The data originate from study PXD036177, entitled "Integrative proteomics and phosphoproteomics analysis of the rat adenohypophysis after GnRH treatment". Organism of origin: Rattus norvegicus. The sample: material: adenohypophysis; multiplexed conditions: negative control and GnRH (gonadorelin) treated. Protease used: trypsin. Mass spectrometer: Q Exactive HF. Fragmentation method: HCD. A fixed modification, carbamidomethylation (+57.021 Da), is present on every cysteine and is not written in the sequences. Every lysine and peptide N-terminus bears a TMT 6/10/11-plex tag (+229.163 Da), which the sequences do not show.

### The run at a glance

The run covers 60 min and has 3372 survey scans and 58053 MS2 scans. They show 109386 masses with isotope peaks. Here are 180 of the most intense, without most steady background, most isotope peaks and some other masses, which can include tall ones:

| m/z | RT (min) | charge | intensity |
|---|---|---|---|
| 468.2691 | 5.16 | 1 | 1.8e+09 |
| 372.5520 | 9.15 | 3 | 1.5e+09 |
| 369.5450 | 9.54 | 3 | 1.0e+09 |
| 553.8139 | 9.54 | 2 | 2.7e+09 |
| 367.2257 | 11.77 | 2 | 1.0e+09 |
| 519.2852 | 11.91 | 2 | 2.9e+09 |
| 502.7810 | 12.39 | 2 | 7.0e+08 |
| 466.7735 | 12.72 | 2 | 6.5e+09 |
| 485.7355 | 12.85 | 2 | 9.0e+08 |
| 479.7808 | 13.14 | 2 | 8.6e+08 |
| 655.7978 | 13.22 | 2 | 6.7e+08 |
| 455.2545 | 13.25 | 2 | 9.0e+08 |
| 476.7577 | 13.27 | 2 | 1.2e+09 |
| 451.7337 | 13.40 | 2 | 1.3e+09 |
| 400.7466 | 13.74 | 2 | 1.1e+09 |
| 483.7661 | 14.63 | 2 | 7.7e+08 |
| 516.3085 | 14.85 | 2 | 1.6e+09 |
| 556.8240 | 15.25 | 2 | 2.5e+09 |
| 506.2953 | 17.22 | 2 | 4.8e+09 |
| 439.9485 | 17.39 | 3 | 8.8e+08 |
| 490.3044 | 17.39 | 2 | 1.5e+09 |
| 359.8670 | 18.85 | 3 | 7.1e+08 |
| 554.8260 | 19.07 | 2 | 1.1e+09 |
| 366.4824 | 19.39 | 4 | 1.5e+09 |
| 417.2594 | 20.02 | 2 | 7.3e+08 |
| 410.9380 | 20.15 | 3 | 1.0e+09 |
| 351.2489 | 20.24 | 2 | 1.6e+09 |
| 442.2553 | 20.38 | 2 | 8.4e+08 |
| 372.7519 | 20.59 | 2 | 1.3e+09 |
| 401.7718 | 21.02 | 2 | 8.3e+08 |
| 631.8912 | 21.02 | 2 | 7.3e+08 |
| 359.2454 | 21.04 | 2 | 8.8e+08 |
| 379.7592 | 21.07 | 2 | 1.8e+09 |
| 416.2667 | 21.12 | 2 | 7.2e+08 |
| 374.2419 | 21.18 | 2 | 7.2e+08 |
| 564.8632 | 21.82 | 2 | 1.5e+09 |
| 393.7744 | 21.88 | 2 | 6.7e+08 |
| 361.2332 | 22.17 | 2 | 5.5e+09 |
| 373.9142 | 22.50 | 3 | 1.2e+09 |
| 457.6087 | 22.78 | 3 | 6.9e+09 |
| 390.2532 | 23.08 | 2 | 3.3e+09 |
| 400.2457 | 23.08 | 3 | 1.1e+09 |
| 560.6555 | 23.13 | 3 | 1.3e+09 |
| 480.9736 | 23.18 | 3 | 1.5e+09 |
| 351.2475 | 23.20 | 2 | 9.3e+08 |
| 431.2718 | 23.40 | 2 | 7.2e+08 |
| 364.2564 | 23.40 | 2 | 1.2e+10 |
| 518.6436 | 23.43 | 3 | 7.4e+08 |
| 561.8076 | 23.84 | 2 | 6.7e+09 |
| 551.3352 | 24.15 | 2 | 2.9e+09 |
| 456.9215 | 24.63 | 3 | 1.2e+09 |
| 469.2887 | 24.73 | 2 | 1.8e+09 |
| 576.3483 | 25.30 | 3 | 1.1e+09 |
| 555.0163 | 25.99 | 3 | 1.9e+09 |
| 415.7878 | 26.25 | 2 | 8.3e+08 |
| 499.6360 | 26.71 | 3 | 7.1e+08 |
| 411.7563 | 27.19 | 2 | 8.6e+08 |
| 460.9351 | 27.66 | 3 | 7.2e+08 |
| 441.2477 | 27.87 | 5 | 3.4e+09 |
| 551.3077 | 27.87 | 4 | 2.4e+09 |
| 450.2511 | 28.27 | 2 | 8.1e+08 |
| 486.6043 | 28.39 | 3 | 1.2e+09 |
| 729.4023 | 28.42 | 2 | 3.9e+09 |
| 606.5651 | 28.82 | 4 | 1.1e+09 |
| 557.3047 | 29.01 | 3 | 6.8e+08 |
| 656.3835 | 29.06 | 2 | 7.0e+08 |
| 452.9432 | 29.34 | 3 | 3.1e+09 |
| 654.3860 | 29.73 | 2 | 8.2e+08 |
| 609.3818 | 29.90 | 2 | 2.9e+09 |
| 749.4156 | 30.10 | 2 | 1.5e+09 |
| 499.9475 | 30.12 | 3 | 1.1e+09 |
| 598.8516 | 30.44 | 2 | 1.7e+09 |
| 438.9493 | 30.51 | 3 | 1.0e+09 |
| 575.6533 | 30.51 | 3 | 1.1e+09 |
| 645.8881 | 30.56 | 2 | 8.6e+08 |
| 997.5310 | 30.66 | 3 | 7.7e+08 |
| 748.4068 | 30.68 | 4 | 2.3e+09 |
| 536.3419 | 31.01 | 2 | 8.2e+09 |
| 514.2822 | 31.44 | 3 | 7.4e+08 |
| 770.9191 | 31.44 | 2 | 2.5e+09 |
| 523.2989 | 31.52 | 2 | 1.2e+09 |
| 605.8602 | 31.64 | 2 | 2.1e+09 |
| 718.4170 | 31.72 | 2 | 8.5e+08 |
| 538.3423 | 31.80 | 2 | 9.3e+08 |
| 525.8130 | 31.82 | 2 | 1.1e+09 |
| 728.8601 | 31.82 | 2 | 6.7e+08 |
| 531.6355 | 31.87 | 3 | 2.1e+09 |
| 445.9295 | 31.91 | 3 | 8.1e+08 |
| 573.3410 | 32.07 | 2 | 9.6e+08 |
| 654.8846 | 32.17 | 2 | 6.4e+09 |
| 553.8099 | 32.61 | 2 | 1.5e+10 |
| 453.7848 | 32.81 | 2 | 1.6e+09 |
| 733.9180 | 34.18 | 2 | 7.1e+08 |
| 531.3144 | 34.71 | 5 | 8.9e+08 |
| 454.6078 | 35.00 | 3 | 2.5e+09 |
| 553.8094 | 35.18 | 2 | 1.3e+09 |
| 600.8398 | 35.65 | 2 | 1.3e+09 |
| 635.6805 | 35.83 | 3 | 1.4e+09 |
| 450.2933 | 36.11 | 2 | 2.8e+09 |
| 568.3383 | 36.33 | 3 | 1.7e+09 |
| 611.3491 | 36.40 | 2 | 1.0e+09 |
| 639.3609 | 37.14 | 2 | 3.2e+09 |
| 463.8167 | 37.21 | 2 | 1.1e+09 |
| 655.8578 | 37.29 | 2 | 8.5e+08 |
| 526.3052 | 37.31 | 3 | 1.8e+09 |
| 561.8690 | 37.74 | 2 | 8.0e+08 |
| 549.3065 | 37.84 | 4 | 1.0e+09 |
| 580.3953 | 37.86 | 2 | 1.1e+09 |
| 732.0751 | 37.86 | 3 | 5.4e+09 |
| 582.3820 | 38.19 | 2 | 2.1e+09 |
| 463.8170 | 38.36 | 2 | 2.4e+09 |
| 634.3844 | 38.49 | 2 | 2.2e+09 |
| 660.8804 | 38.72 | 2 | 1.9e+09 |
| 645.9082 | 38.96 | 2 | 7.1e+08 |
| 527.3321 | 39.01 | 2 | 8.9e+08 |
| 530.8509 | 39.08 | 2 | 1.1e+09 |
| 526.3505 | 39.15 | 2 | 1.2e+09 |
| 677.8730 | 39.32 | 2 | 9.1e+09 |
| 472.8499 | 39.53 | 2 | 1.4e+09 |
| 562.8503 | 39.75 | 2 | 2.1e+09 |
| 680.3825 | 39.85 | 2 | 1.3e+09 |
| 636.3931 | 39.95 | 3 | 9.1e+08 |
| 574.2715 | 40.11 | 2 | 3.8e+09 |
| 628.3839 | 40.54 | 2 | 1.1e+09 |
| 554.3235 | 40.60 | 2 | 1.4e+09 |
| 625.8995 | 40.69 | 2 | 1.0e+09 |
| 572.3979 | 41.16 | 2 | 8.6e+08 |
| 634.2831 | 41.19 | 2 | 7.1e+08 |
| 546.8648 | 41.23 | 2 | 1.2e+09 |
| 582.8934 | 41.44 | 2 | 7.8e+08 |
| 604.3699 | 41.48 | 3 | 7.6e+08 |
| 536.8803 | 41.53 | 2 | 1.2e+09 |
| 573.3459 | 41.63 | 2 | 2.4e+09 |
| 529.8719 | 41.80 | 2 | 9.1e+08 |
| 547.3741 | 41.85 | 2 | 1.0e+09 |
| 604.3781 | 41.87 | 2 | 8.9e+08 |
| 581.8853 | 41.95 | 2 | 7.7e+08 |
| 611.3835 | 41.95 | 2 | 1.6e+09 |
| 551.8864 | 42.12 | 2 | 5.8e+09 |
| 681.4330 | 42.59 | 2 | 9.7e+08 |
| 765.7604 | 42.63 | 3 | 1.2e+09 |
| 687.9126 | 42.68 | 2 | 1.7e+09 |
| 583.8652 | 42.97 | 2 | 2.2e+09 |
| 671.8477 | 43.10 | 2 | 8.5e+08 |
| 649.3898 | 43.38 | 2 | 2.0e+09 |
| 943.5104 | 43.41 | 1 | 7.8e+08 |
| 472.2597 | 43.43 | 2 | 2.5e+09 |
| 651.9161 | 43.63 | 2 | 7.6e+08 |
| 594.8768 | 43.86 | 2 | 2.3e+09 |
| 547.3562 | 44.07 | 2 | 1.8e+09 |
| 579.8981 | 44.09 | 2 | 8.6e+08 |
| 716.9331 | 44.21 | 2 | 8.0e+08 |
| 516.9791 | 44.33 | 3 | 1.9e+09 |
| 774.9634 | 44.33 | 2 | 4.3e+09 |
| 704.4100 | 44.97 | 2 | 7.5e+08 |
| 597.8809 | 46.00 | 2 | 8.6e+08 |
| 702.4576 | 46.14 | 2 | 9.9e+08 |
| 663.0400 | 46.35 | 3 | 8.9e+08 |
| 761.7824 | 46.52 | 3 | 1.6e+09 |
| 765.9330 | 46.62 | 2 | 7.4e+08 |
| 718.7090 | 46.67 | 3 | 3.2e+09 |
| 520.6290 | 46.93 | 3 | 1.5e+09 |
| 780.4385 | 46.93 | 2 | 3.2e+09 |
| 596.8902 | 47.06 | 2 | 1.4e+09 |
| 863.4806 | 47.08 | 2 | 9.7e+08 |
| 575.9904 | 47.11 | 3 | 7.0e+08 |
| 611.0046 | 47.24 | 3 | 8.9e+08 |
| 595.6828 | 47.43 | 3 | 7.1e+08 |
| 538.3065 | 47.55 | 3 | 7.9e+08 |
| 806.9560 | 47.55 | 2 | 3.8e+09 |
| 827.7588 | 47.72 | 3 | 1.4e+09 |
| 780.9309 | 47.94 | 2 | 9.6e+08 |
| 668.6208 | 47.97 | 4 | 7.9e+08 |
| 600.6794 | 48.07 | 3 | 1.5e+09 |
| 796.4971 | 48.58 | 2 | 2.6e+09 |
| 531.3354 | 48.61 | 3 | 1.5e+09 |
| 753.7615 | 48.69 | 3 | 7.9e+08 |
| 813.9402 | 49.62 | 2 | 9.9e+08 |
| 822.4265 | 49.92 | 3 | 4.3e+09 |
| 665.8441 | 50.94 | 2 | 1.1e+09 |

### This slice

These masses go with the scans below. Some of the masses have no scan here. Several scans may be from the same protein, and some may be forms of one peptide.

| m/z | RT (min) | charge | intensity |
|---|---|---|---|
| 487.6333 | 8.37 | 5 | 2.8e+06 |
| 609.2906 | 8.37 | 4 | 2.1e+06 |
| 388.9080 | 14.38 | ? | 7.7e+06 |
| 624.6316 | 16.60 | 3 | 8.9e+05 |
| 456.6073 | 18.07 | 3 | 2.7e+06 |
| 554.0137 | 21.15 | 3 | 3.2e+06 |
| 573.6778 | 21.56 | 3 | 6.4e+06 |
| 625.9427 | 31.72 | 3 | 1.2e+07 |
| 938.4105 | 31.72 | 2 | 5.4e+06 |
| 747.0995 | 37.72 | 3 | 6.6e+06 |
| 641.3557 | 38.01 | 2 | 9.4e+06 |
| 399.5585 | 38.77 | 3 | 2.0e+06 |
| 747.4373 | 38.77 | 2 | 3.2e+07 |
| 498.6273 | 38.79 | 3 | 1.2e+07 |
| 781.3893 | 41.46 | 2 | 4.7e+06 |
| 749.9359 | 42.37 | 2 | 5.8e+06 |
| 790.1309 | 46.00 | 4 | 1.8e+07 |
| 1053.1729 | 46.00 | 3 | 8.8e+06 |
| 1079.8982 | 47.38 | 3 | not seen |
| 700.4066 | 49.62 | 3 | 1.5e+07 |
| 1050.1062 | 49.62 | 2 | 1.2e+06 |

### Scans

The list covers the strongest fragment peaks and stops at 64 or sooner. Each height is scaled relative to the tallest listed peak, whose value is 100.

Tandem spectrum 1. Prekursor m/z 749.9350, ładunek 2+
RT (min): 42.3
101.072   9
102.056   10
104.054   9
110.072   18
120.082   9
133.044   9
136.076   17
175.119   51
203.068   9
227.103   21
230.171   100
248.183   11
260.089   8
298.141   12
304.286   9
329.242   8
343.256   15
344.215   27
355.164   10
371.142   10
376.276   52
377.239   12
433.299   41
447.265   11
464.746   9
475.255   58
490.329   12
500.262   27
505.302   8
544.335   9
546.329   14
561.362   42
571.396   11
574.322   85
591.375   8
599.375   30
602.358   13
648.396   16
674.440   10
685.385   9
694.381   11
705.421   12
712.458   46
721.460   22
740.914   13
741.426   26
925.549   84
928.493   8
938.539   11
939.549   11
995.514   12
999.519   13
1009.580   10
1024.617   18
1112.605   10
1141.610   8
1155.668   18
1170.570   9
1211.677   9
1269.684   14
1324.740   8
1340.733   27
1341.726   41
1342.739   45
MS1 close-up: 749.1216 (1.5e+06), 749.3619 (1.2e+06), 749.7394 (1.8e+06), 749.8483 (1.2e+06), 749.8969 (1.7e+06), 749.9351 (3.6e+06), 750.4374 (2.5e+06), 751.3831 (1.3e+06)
Best match: NMVPQQ[+0.9840]ALVIR 60% or NMVPQ[+0.9840]QALVIR 40%
Same sequence; the site is what is uncertain.
From: Sodium/potassium-transporting ATPase subunit alpha-1 (Atp1a1, P06685) (or a close relative)
Peak assignments for the first candidate:
175.12 y1
571.40 y5
925.55 y8
1024.62 y9
1155.67 y10
344.22 b1
475.26 b2
574.32 b3
928.49 b6
999.52 b7
1112.61 b8
1211.68 b9
1324.74 b10
447.27 a2
546.33 a3
741.43 parent-NH3^2+
355.16 int. PQQ[+0.9840]
101.07 imm(Q)
104.05 imm(M)
230.17 cleaved tag

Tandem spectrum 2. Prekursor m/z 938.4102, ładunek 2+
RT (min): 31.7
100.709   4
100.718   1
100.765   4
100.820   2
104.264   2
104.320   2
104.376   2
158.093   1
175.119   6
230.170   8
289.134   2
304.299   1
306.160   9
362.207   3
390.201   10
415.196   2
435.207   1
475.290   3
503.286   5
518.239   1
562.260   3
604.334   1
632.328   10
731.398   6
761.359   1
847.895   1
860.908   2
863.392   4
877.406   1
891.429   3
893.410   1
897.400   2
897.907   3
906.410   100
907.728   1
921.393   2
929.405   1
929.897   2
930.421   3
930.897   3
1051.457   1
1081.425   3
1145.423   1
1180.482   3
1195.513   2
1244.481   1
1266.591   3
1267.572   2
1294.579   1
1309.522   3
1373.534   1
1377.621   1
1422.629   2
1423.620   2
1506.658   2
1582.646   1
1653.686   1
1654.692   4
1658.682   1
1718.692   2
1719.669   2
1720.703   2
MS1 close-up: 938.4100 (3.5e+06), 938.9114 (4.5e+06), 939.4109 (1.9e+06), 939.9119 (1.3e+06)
Best match: CIEVCCGSVM[+15.9949]EMR 99%
From: Sodium/potassium-transporting ATPase subunit alpha-1 (Atp1a1, P06685)
Peak assignments:
175.12 y1
306.16 y2
435.21 y3
1145.42 y9
1244.48 y10
1373.53 y11
390.20 b1
503.29 b2
632.33 b3
731.40 b4
891.43 b5
1051.46 b6
1195.51 b8
1294.58 b9
158.09 y1-NH3
289.13 y2-NH3
518.24 y4-CH4SO
761.36 y7-CH4SO
921.39 y8-CH4SO
1081.43 y9-CH4SO
1422.63 y12-CH4SO
1377.62 b10-CH4SO
1506.66 b11-CH4SO
362.21 a1
475.29 a2
604.33 a3
1266.59 a9
906.41 parent-CH4SO^2+
929.41 parent-H2O^2+
929.90 parent-NH3^2+
230.17 cleaved tag
1423.62 y12-CH4SO isotope

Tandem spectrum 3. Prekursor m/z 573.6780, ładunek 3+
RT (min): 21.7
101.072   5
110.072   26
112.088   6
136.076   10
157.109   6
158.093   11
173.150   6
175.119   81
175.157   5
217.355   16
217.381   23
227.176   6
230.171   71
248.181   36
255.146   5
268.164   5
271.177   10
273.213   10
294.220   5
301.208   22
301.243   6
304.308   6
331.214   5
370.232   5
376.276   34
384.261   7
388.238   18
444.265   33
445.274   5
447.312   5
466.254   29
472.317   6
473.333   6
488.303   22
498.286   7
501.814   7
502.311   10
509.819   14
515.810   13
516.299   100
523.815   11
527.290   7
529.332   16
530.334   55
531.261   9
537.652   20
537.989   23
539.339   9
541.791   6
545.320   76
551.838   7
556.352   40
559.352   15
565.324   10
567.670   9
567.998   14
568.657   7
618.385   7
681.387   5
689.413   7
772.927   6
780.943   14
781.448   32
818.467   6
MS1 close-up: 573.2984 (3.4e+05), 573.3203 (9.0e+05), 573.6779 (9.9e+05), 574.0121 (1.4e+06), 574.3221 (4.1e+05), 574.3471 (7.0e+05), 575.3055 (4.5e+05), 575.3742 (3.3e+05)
Best match: KWQEANQK 85% or something else 15%
From: Mitotic arrest deficient 1 like 1 (Mad1l1, A0A8I6A596)
Peak assignments:
376.28 y1
618.39 y3
689.41 y4
818.47 y5
294.22 b1^2+
515.81 b4^2+
567.67 parent-H2O^3+
568.00 parent-NH3^3+
101.07 imm(Q)
230.17 cleaved tag

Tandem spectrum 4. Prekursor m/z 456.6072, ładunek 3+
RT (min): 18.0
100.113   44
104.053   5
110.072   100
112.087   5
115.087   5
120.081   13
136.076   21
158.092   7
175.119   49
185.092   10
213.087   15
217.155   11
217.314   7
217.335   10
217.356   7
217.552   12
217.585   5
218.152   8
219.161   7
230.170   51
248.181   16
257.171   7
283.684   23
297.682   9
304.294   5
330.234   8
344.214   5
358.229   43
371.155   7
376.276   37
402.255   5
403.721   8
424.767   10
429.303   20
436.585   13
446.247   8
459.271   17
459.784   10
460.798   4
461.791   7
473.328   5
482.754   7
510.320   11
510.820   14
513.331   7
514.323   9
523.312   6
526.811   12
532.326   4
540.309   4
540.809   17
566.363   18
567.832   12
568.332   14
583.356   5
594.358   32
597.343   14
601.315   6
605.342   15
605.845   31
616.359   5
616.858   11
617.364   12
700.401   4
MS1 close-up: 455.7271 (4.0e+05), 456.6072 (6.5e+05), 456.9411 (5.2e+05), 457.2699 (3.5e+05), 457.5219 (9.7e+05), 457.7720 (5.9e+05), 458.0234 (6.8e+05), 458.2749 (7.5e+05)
Best match: TDKNYIR 98%
From: BAG family molecular chaperone regulator 5 (Bag5, Q5QJC9)
Peak assignments:
175.12 y1
461.79 y5^2+
446.25 b2
402.26 b3^2+
459.27 b4^2+
540.81 b5^2+
597.34 b6^2+
158.09 y1-NH3
112.09 imm(R-NH3)
136.08 imm(Y)
230.17 cleaved tag

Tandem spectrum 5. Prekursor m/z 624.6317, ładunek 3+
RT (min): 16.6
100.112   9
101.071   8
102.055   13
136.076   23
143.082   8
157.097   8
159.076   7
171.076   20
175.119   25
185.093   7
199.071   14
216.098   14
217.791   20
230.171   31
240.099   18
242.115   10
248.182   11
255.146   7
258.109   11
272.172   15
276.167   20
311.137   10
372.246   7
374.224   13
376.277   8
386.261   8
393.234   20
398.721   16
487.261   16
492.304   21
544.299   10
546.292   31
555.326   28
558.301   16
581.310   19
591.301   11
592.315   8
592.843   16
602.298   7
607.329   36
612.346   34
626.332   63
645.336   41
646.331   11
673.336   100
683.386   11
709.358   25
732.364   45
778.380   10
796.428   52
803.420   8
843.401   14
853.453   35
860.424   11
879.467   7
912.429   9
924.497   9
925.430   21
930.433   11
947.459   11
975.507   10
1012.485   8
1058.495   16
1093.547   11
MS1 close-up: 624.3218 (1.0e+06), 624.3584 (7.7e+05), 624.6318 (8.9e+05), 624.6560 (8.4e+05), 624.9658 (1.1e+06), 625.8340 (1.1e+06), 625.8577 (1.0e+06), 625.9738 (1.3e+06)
Best match: GVCYSESQSSASQPR 99%
From: Chloride channel protein (Clcn6, A6IU39)
Peak assignments:
175.12 y1
272.17 y2
487.26 y4
558.30 y5
645.34 y6
732.36 y7
860.42 y8
947.46 y9
386.26 b2
546.29 b3
709.36 b4
925.43 b6
255.15 y2-NH3
843.40 y8-NH3
930.43 y9-NH3
1058.50 y10-H2O
778.38 b5-H2O
101.07 imm(Q)
102.06 imm(E)
136.08 imm(Y)
230.17 cleaved tag

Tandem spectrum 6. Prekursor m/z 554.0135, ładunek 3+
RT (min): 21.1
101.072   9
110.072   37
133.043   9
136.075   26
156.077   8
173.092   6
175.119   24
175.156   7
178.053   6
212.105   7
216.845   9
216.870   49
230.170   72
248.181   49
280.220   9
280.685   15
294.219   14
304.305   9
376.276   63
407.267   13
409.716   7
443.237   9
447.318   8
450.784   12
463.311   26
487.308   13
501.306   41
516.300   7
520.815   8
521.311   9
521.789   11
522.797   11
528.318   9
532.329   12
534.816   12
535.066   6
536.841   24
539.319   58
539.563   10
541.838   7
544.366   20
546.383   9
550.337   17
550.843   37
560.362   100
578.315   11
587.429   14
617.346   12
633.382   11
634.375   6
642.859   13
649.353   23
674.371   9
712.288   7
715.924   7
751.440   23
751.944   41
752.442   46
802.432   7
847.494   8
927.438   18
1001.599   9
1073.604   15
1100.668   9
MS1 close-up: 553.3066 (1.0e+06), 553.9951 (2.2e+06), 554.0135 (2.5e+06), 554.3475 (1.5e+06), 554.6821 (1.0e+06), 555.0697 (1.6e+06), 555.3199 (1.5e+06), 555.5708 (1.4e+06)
Best match: KPESTVPSK 99%
From: Intracellular hyaluronan-binding protein 4 (Habp4, A1L1K8)
Peak assignments:
376.28 y1
463.31 y2
560.36 y3
280.69 y3^2+
1073.60 y8
587.43 b1
294.22 b1^2+
407.27 b3^2+
450.78 b4^2+
1001.60 b5
501.31 b5^2+
1100.67 b6
550.84 b6^2+
541.84 b6-H2O^2+
634.38 b8-NH3^2+
230.17 cleaved tag

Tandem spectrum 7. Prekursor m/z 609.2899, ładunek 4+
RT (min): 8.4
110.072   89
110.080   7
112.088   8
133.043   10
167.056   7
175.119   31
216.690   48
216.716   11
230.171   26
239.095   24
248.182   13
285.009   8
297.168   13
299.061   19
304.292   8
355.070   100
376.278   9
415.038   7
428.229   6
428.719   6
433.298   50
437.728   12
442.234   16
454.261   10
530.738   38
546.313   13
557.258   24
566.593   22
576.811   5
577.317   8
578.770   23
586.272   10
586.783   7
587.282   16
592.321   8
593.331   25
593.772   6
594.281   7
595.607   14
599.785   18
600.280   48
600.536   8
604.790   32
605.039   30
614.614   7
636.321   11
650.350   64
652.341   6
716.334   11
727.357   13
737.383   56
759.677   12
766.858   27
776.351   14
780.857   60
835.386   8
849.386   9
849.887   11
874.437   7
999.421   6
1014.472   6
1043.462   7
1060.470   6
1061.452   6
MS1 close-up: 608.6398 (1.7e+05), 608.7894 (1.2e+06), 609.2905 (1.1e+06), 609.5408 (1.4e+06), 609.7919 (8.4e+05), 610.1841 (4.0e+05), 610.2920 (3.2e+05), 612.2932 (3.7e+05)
Best match: SHTGDRPYQCEHSGCGK 99%
From: Zinc finger protein 143 (Znf143, Q5XIU2)
Peak assignments:
376.28 y1
433.30 y2
593.33 y3
297.17 y3^2+
650.35 y4
737.38 y5
874.44 y6
437.73 y6^2+
776.35 y11^2+
454.26 b2
727.36 b5
442.23 b6^2+
636.32 b9^2+
716.33 b10^2+
780.86 b11^2+
849.39 b12^2+
566.59 b12^3+
595.61 b13^3+
614.61 b14^3+
428.72 y6-H2O^2+
604.79 parent-H2O^4+
605.04 parent-NH3^4+
110.07 imm(H)
112.09 imm(R-NH3)
133.04 imm(C(cam))
230.17 cleaved tag
849.89 b12^2+ isotope

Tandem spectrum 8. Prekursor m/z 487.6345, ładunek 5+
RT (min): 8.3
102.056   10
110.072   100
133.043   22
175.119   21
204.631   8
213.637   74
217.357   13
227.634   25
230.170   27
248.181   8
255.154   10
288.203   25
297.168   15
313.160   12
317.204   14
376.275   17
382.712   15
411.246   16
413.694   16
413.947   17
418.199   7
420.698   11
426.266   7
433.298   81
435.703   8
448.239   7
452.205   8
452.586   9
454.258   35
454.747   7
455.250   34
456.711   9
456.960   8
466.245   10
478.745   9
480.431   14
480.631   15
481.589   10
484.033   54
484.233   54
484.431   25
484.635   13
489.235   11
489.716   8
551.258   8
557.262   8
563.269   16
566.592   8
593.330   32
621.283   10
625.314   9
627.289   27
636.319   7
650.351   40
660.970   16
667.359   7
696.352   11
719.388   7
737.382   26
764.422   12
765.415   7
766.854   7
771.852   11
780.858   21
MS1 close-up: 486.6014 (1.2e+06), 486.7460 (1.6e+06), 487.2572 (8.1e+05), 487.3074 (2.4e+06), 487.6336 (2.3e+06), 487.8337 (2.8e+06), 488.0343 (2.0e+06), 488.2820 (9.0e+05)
The same neutral mass as scan 7, in a different charge state and at about the same time. Recurring here: that scan's b11^2+, b12^3+, y1, y2, y3, y3^2+, y4 and y5.
Best match: SHTGDRPYQCEHSGCGK 99%
From: Zinc finger protein 143 (Znf143, Q5XIU2)
Peak assignments:
376.28 y1
433.30 y2
593.33 y3
297.17 y3^2+
650.35 y4
737.38 y5
627.29 y14^3+
660.97 y15^3+
317.20 b1
454.26 b2
227.63 b2^2+
636.32 b9^2+
780.86 b11^2+
566.59 b12^3+
771.85 b11-H2O^2+
426.27 a2
484.03 parent-H2O^5+
484.23 parent-NH3^5+
102.06 imm(E)
110.07 imm(H)
133.04 imm(C(cam))
230.17 cleaved tag
484.43 parent-NH3^5+ isotope
484.64 parent-NH3^5+ 2nd isotope

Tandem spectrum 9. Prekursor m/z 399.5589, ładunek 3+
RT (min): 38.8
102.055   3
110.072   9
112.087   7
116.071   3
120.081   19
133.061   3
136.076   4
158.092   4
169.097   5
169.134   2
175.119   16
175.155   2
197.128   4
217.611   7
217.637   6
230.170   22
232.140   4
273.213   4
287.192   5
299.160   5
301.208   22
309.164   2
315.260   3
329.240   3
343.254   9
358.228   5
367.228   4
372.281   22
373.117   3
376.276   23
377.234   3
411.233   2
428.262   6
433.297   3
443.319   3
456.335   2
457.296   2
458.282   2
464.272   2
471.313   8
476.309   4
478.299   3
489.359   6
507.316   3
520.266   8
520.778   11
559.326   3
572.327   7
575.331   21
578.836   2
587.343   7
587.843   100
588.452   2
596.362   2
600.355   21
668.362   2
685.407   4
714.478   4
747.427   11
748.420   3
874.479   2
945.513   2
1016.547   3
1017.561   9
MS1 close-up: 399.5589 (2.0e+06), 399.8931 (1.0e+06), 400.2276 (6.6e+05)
Best match: unknown

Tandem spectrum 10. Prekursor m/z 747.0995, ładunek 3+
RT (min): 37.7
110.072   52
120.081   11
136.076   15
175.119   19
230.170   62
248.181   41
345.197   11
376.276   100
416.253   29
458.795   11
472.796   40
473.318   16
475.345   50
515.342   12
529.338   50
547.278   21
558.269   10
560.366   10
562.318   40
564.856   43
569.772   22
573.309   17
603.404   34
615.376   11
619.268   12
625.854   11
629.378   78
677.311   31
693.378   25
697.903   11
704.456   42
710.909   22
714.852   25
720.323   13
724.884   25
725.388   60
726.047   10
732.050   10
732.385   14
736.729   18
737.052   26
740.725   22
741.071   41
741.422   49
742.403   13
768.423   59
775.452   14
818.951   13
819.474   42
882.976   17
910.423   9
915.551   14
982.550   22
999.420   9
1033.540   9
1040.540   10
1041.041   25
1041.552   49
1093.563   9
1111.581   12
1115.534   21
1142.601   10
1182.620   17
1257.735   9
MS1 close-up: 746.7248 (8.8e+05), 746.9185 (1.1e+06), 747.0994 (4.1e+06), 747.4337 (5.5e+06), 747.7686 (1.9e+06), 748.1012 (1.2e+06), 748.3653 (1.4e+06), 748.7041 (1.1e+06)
Best match: DKEIIAEYDTQVK 99%
From: SLIT-ROBO Rho GTPase-activating protein 2 (Srgap2, D4A208)
Peak assignments:
376.28 y1
475.35 y2
603.40 y3
704.46 y4
819.47 y5
982.55 y6
1111.58 y7
1182.62 y8
345.20 b1
416.25 b3^2+
472.80 b4^2+
529.34 b5^2+
564.86 b6^2+
629.38 b7^2+
710.91 b8^2+
768.42 b9^2+
818.95 b10^2+
882.98 b11^2+
741.42 parent-NH3^3+
136.08 imm(Y)
230.17 cleaved tag

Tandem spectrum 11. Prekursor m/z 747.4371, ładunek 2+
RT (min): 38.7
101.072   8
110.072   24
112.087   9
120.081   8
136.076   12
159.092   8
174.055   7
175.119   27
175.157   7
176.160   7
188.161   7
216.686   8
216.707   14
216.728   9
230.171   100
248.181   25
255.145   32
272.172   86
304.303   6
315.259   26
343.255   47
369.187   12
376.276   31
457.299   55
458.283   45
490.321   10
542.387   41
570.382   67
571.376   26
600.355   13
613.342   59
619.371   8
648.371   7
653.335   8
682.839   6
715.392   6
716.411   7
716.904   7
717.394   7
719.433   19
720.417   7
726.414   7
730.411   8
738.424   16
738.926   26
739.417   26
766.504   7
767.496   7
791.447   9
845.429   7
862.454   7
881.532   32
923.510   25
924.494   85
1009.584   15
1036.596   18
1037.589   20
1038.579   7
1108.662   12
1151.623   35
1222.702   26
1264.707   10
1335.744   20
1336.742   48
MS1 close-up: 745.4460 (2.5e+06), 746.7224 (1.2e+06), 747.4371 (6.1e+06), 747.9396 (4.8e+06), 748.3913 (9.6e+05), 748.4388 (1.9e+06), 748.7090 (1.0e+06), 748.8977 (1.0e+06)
Best match: LNIPVN[+0.9840]QVNPR 99%
From: Sodium/potassium-transporting ATPase subunit alpha-1 (Atp1a1, P06685)
Peak assignments:
175.12 y1
272.17 y2
613.34 y5
924.49 y8
1151.62 y10
343.26 b1
457.30 b2
570.38 b3
766.50 b5
881.53 b6
1009.58 b7
1108.66 b8
1222.70 b9
255.15 y2-NH3
369.19 y3-NH3
315.26 a1
542.39 a3
738.93 parent-NH3^2+
101.07 imm(Q)
112.09 imm(R-NH3)
230.17 cleaved tag

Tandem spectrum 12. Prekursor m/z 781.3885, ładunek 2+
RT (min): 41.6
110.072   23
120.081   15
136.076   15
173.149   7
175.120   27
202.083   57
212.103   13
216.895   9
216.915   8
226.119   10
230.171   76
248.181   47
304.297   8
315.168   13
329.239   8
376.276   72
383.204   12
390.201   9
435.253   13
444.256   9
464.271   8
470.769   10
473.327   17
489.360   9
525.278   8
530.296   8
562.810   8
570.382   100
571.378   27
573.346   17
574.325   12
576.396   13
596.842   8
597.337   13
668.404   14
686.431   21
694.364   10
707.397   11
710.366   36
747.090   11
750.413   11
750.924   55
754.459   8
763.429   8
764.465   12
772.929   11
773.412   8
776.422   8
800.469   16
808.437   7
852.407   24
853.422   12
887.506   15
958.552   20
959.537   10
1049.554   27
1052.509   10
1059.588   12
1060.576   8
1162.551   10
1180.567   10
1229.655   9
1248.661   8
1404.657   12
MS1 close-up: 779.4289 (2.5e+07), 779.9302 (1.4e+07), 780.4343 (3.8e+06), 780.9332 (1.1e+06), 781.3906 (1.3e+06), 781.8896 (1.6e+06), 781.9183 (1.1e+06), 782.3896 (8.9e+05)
Best match: CLAYDFYPQR 90%
From: Zinc-alpha-2-glycoprotein (Azgp1, Q63678)
Peak assignments:
175.12 y1
710.37 y5
390.20 b1
574.33 b3
1162.55 b7
383.20 y3-NH3
120.08 imm(F)
136.08 imm(Y)
230.17 cleaved tag

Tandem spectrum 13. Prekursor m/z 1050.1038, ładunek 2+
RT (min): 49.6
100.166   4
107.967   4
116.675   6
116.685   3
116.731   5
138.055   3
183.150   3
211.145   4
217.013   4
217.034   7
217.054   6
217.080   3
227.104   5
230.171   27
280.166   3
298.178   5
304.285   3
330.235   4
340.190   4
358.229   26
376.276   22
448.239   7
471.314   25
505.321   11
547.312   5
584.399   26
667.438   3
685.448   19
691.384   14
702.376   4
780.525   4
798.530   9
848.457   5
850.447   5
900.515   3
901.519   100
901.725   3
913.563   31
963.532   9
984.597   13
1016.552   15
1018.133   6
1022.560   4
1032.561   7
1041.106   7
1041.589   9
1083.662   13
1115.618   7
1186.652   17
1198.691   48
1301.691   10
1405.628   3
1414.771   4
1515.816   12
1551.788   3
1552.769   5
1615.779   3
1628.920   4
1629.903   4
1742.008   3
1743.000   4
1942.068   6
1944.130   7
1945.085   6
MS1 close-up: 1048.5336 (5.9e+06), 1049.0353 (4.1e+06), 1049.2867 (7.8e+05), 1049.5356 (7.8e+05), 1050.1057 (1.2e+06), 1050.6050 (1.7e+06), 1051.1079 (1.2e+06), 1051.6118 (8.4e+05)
Best match: QLLTLDAVDPLGEEK 99%
From: BAG family molecular chaperone regulator 5 (Bag5, Q5QJC9)
Peak assignments:
376.28 y1
505.32 y2
691.38 y4
901.52 y6
1016.55 y7
1115.62 y8
1186.65 y9
1301.69 y10
1414.77 y11
1515.82 y12
358.23 b1
471.31 b2
584.40 b3
685.45 b4
798.53 b5
913.56 b6
984.60 b7
1083.66 b8
1198.69 b9
667.44 b4-H2O
780.53 b5-H2O
330.24 a1
1041.11 parent-H2O^2+
1041.59 parent-NH3^2+
183.15 int. PL-CO
211.15 int. PL
230.17 cleaved tag

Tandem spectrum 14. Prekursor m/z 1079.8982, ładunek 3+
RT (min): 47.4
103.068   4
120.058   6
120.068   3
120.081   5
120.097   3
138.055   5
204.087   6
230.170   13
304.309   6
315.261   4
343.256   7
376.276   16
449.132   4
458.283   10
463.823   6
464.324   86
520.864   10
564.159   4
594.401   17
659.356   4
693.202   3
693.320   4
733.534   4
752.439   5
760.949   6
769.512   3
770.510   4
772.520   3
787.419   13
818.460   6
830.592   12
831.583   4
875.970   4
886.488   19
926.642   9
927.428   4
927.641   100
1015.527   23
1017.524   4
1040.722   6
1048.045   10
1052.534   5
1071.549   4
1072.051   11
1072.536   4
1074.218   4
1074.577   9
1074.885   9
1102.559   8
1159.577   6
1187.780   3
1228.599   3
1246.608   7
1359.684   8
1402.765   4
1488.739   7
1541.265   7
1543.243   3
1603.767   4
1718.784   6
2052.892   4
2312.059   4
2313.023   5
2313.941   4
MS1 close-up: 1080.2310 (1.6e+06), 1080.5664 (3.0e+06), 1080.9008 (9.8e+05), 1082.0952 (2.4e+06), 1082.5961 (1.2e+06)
Best match: unidentified

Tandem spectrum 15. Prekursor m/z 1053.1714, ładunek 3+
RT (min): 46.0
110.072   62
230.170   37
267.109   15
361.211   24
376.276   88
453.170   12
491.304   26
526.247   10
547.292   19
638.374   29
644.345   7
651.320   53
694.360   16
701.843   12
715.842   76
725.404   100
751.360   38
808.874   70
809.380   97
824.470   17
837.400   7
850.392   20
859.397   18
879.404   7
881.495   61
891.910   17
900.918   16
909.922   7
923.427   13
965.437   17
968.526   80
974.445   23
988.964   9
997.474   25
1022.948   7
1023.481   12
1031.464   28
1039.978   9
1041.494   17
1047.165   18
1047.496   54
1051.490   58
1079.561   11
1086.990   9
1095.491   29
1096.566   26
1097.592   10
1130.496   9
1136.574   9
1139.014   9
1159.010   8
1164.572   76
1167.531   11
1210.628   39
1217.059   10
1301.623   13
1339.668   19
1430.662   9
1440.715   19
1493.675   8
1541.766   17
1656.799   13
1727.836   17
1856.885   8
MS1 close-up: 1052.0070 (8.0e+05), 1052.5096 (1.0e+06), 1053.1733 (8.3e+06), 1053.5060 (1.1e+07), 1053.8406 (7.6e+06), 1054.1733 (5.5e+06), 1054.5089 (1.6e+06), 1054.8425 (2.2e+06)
Best match: MWFDNQIHEADTTENQSGVSFDK 99%
From: Sodium/potassium-transporting ATPase subunit alpha-1 (Atp1a1, P06685)
Peak assignments:
376.28 y1
491.30 y2
638.37 y3
725.40 y4
824.47 y5
881.50 y6
968.53 y7
1210.63 y9
1339.67 y10
1440.72 y11
1541.77 y12
1656.80 y13
1727.84 y14
1856.89 y15
997.47 y16^2+
361.21 b1
547.29 b2
694.36 b3
809.38 b4
923.43 b5
1051.49 b6
1164.57 b7
1301.62 b8
651.32 b8^2+
1430.66 b9
715.84 b9^2+
751.36 b10^2+
808.87 b11^2+
859.40 b12^2+
909.92 b13^2+
974.45 b14^2+
1031.46 b15^2+
1095.49 b16^2+
1139.01 b17^2+
1167.53 b18^2+
1217.06 b19^2+
1079.56 y8-NH3
988.96 y16-NH3^2+
850.39 b12-H2O^2+
900.92 b13-H2O^2+
965.44 b14-H2O^2+
1022.95 b15-NH3^2+
1086.99 b16-NH3^2+
1130.50 b17-NH3^2+
1159.01 b18-NH3^2+
1136.57 a7
1047.17 parent-H2O^3+
1047.50 parent-NH3^3+
267.11 int. HE
453.17 int. HEAD
110.07 imm(H)
230.17 cleaved tag

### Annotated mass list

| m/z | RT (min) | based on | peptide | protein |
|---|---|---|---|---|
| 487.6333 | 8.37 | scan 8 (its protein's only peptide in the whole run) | SHTGDRPYQCEHSGCGK | Znf143 (rests on one peptide) |
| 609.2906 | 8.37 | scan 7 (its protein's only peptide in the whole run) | SHTGDRPYQCEHSGCGK | Znf143 (rests on one peptide) |
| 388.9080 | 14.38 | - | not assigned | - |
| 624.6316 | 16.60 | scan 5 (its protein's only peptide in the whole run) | GVCYSESQSSASQPR | Clcn6 (rests on one peptide) |
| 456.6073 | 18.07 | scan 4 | TDKNYIR | Bag5 |
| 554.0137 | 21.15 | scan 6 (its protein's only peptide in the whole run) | KPESTVPSK | Habp4 (rests on one peptide) |
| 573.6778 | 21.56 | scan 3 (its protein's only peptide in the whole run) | KWQEANQK | Mad1l1 (rests on one peptide) |
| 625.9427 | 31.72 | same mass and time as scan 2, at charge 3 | CIEVCCGSVM[+15.9949]EMR | Atp1a1 |
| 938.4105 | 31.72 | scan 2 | CIEVCCGSVM[+15.9949]EMR | Atp1a1 |
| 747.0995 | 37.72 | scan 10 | DKEIIAEYDTQVK | Srgap2 |
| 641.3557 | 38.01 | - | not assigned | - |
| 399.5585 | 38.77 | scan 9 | not assigned | - |
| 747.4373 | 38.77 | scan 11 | LNIPVN[+0.9840]QVNPR | Atp1a1 |
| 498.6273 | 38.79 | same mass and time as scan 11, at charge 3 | LNIPVN[+0.9840]QVNPR | Atp1a1 |
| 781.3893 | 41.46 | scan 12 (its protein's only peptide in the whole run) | CLAYDFYPQR | Azgp1 (rests on one peptide) |
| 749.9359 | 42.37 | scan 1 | NMVPQQ[+0.9840]ALVIR (site uncertain) | Atp1a1 (or a close relative) |
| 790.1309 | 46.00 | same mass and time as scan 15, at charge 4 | MWFDNQIHEADTTENQSGVSFDK | Atp1a1 |
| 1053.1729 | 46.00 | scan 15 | MWFDNQIHEADTTENQSGVSFDK | Atp1a1 |
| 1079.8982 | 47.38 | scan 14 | not assigned | - |
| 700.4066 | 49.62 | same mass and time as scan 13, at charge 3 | QLLTLDAVDPLGEEK | Bag5 |
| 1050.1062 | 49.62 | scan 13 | QLLTLDAVDPLGEEK | Bag5 |

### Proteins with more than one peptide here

- Scans 1, 2, 11 and 15: 4 peptides of Sodium/potassium-transporting ATPase subunit alpha-1 (Atp1a1, P06685). These scans cover residues 163-173, 391-413, 459-471 and 648-658 of its 1023 residues. 1 of the peptides could also come from a close relative.
- Scans 4 and 13: 2 peptides of BAG family molecular chaperone regulator 5 (Bag5, Q5QJC9). These scans cover residues 391-397 and 405-419 of its 447 residues.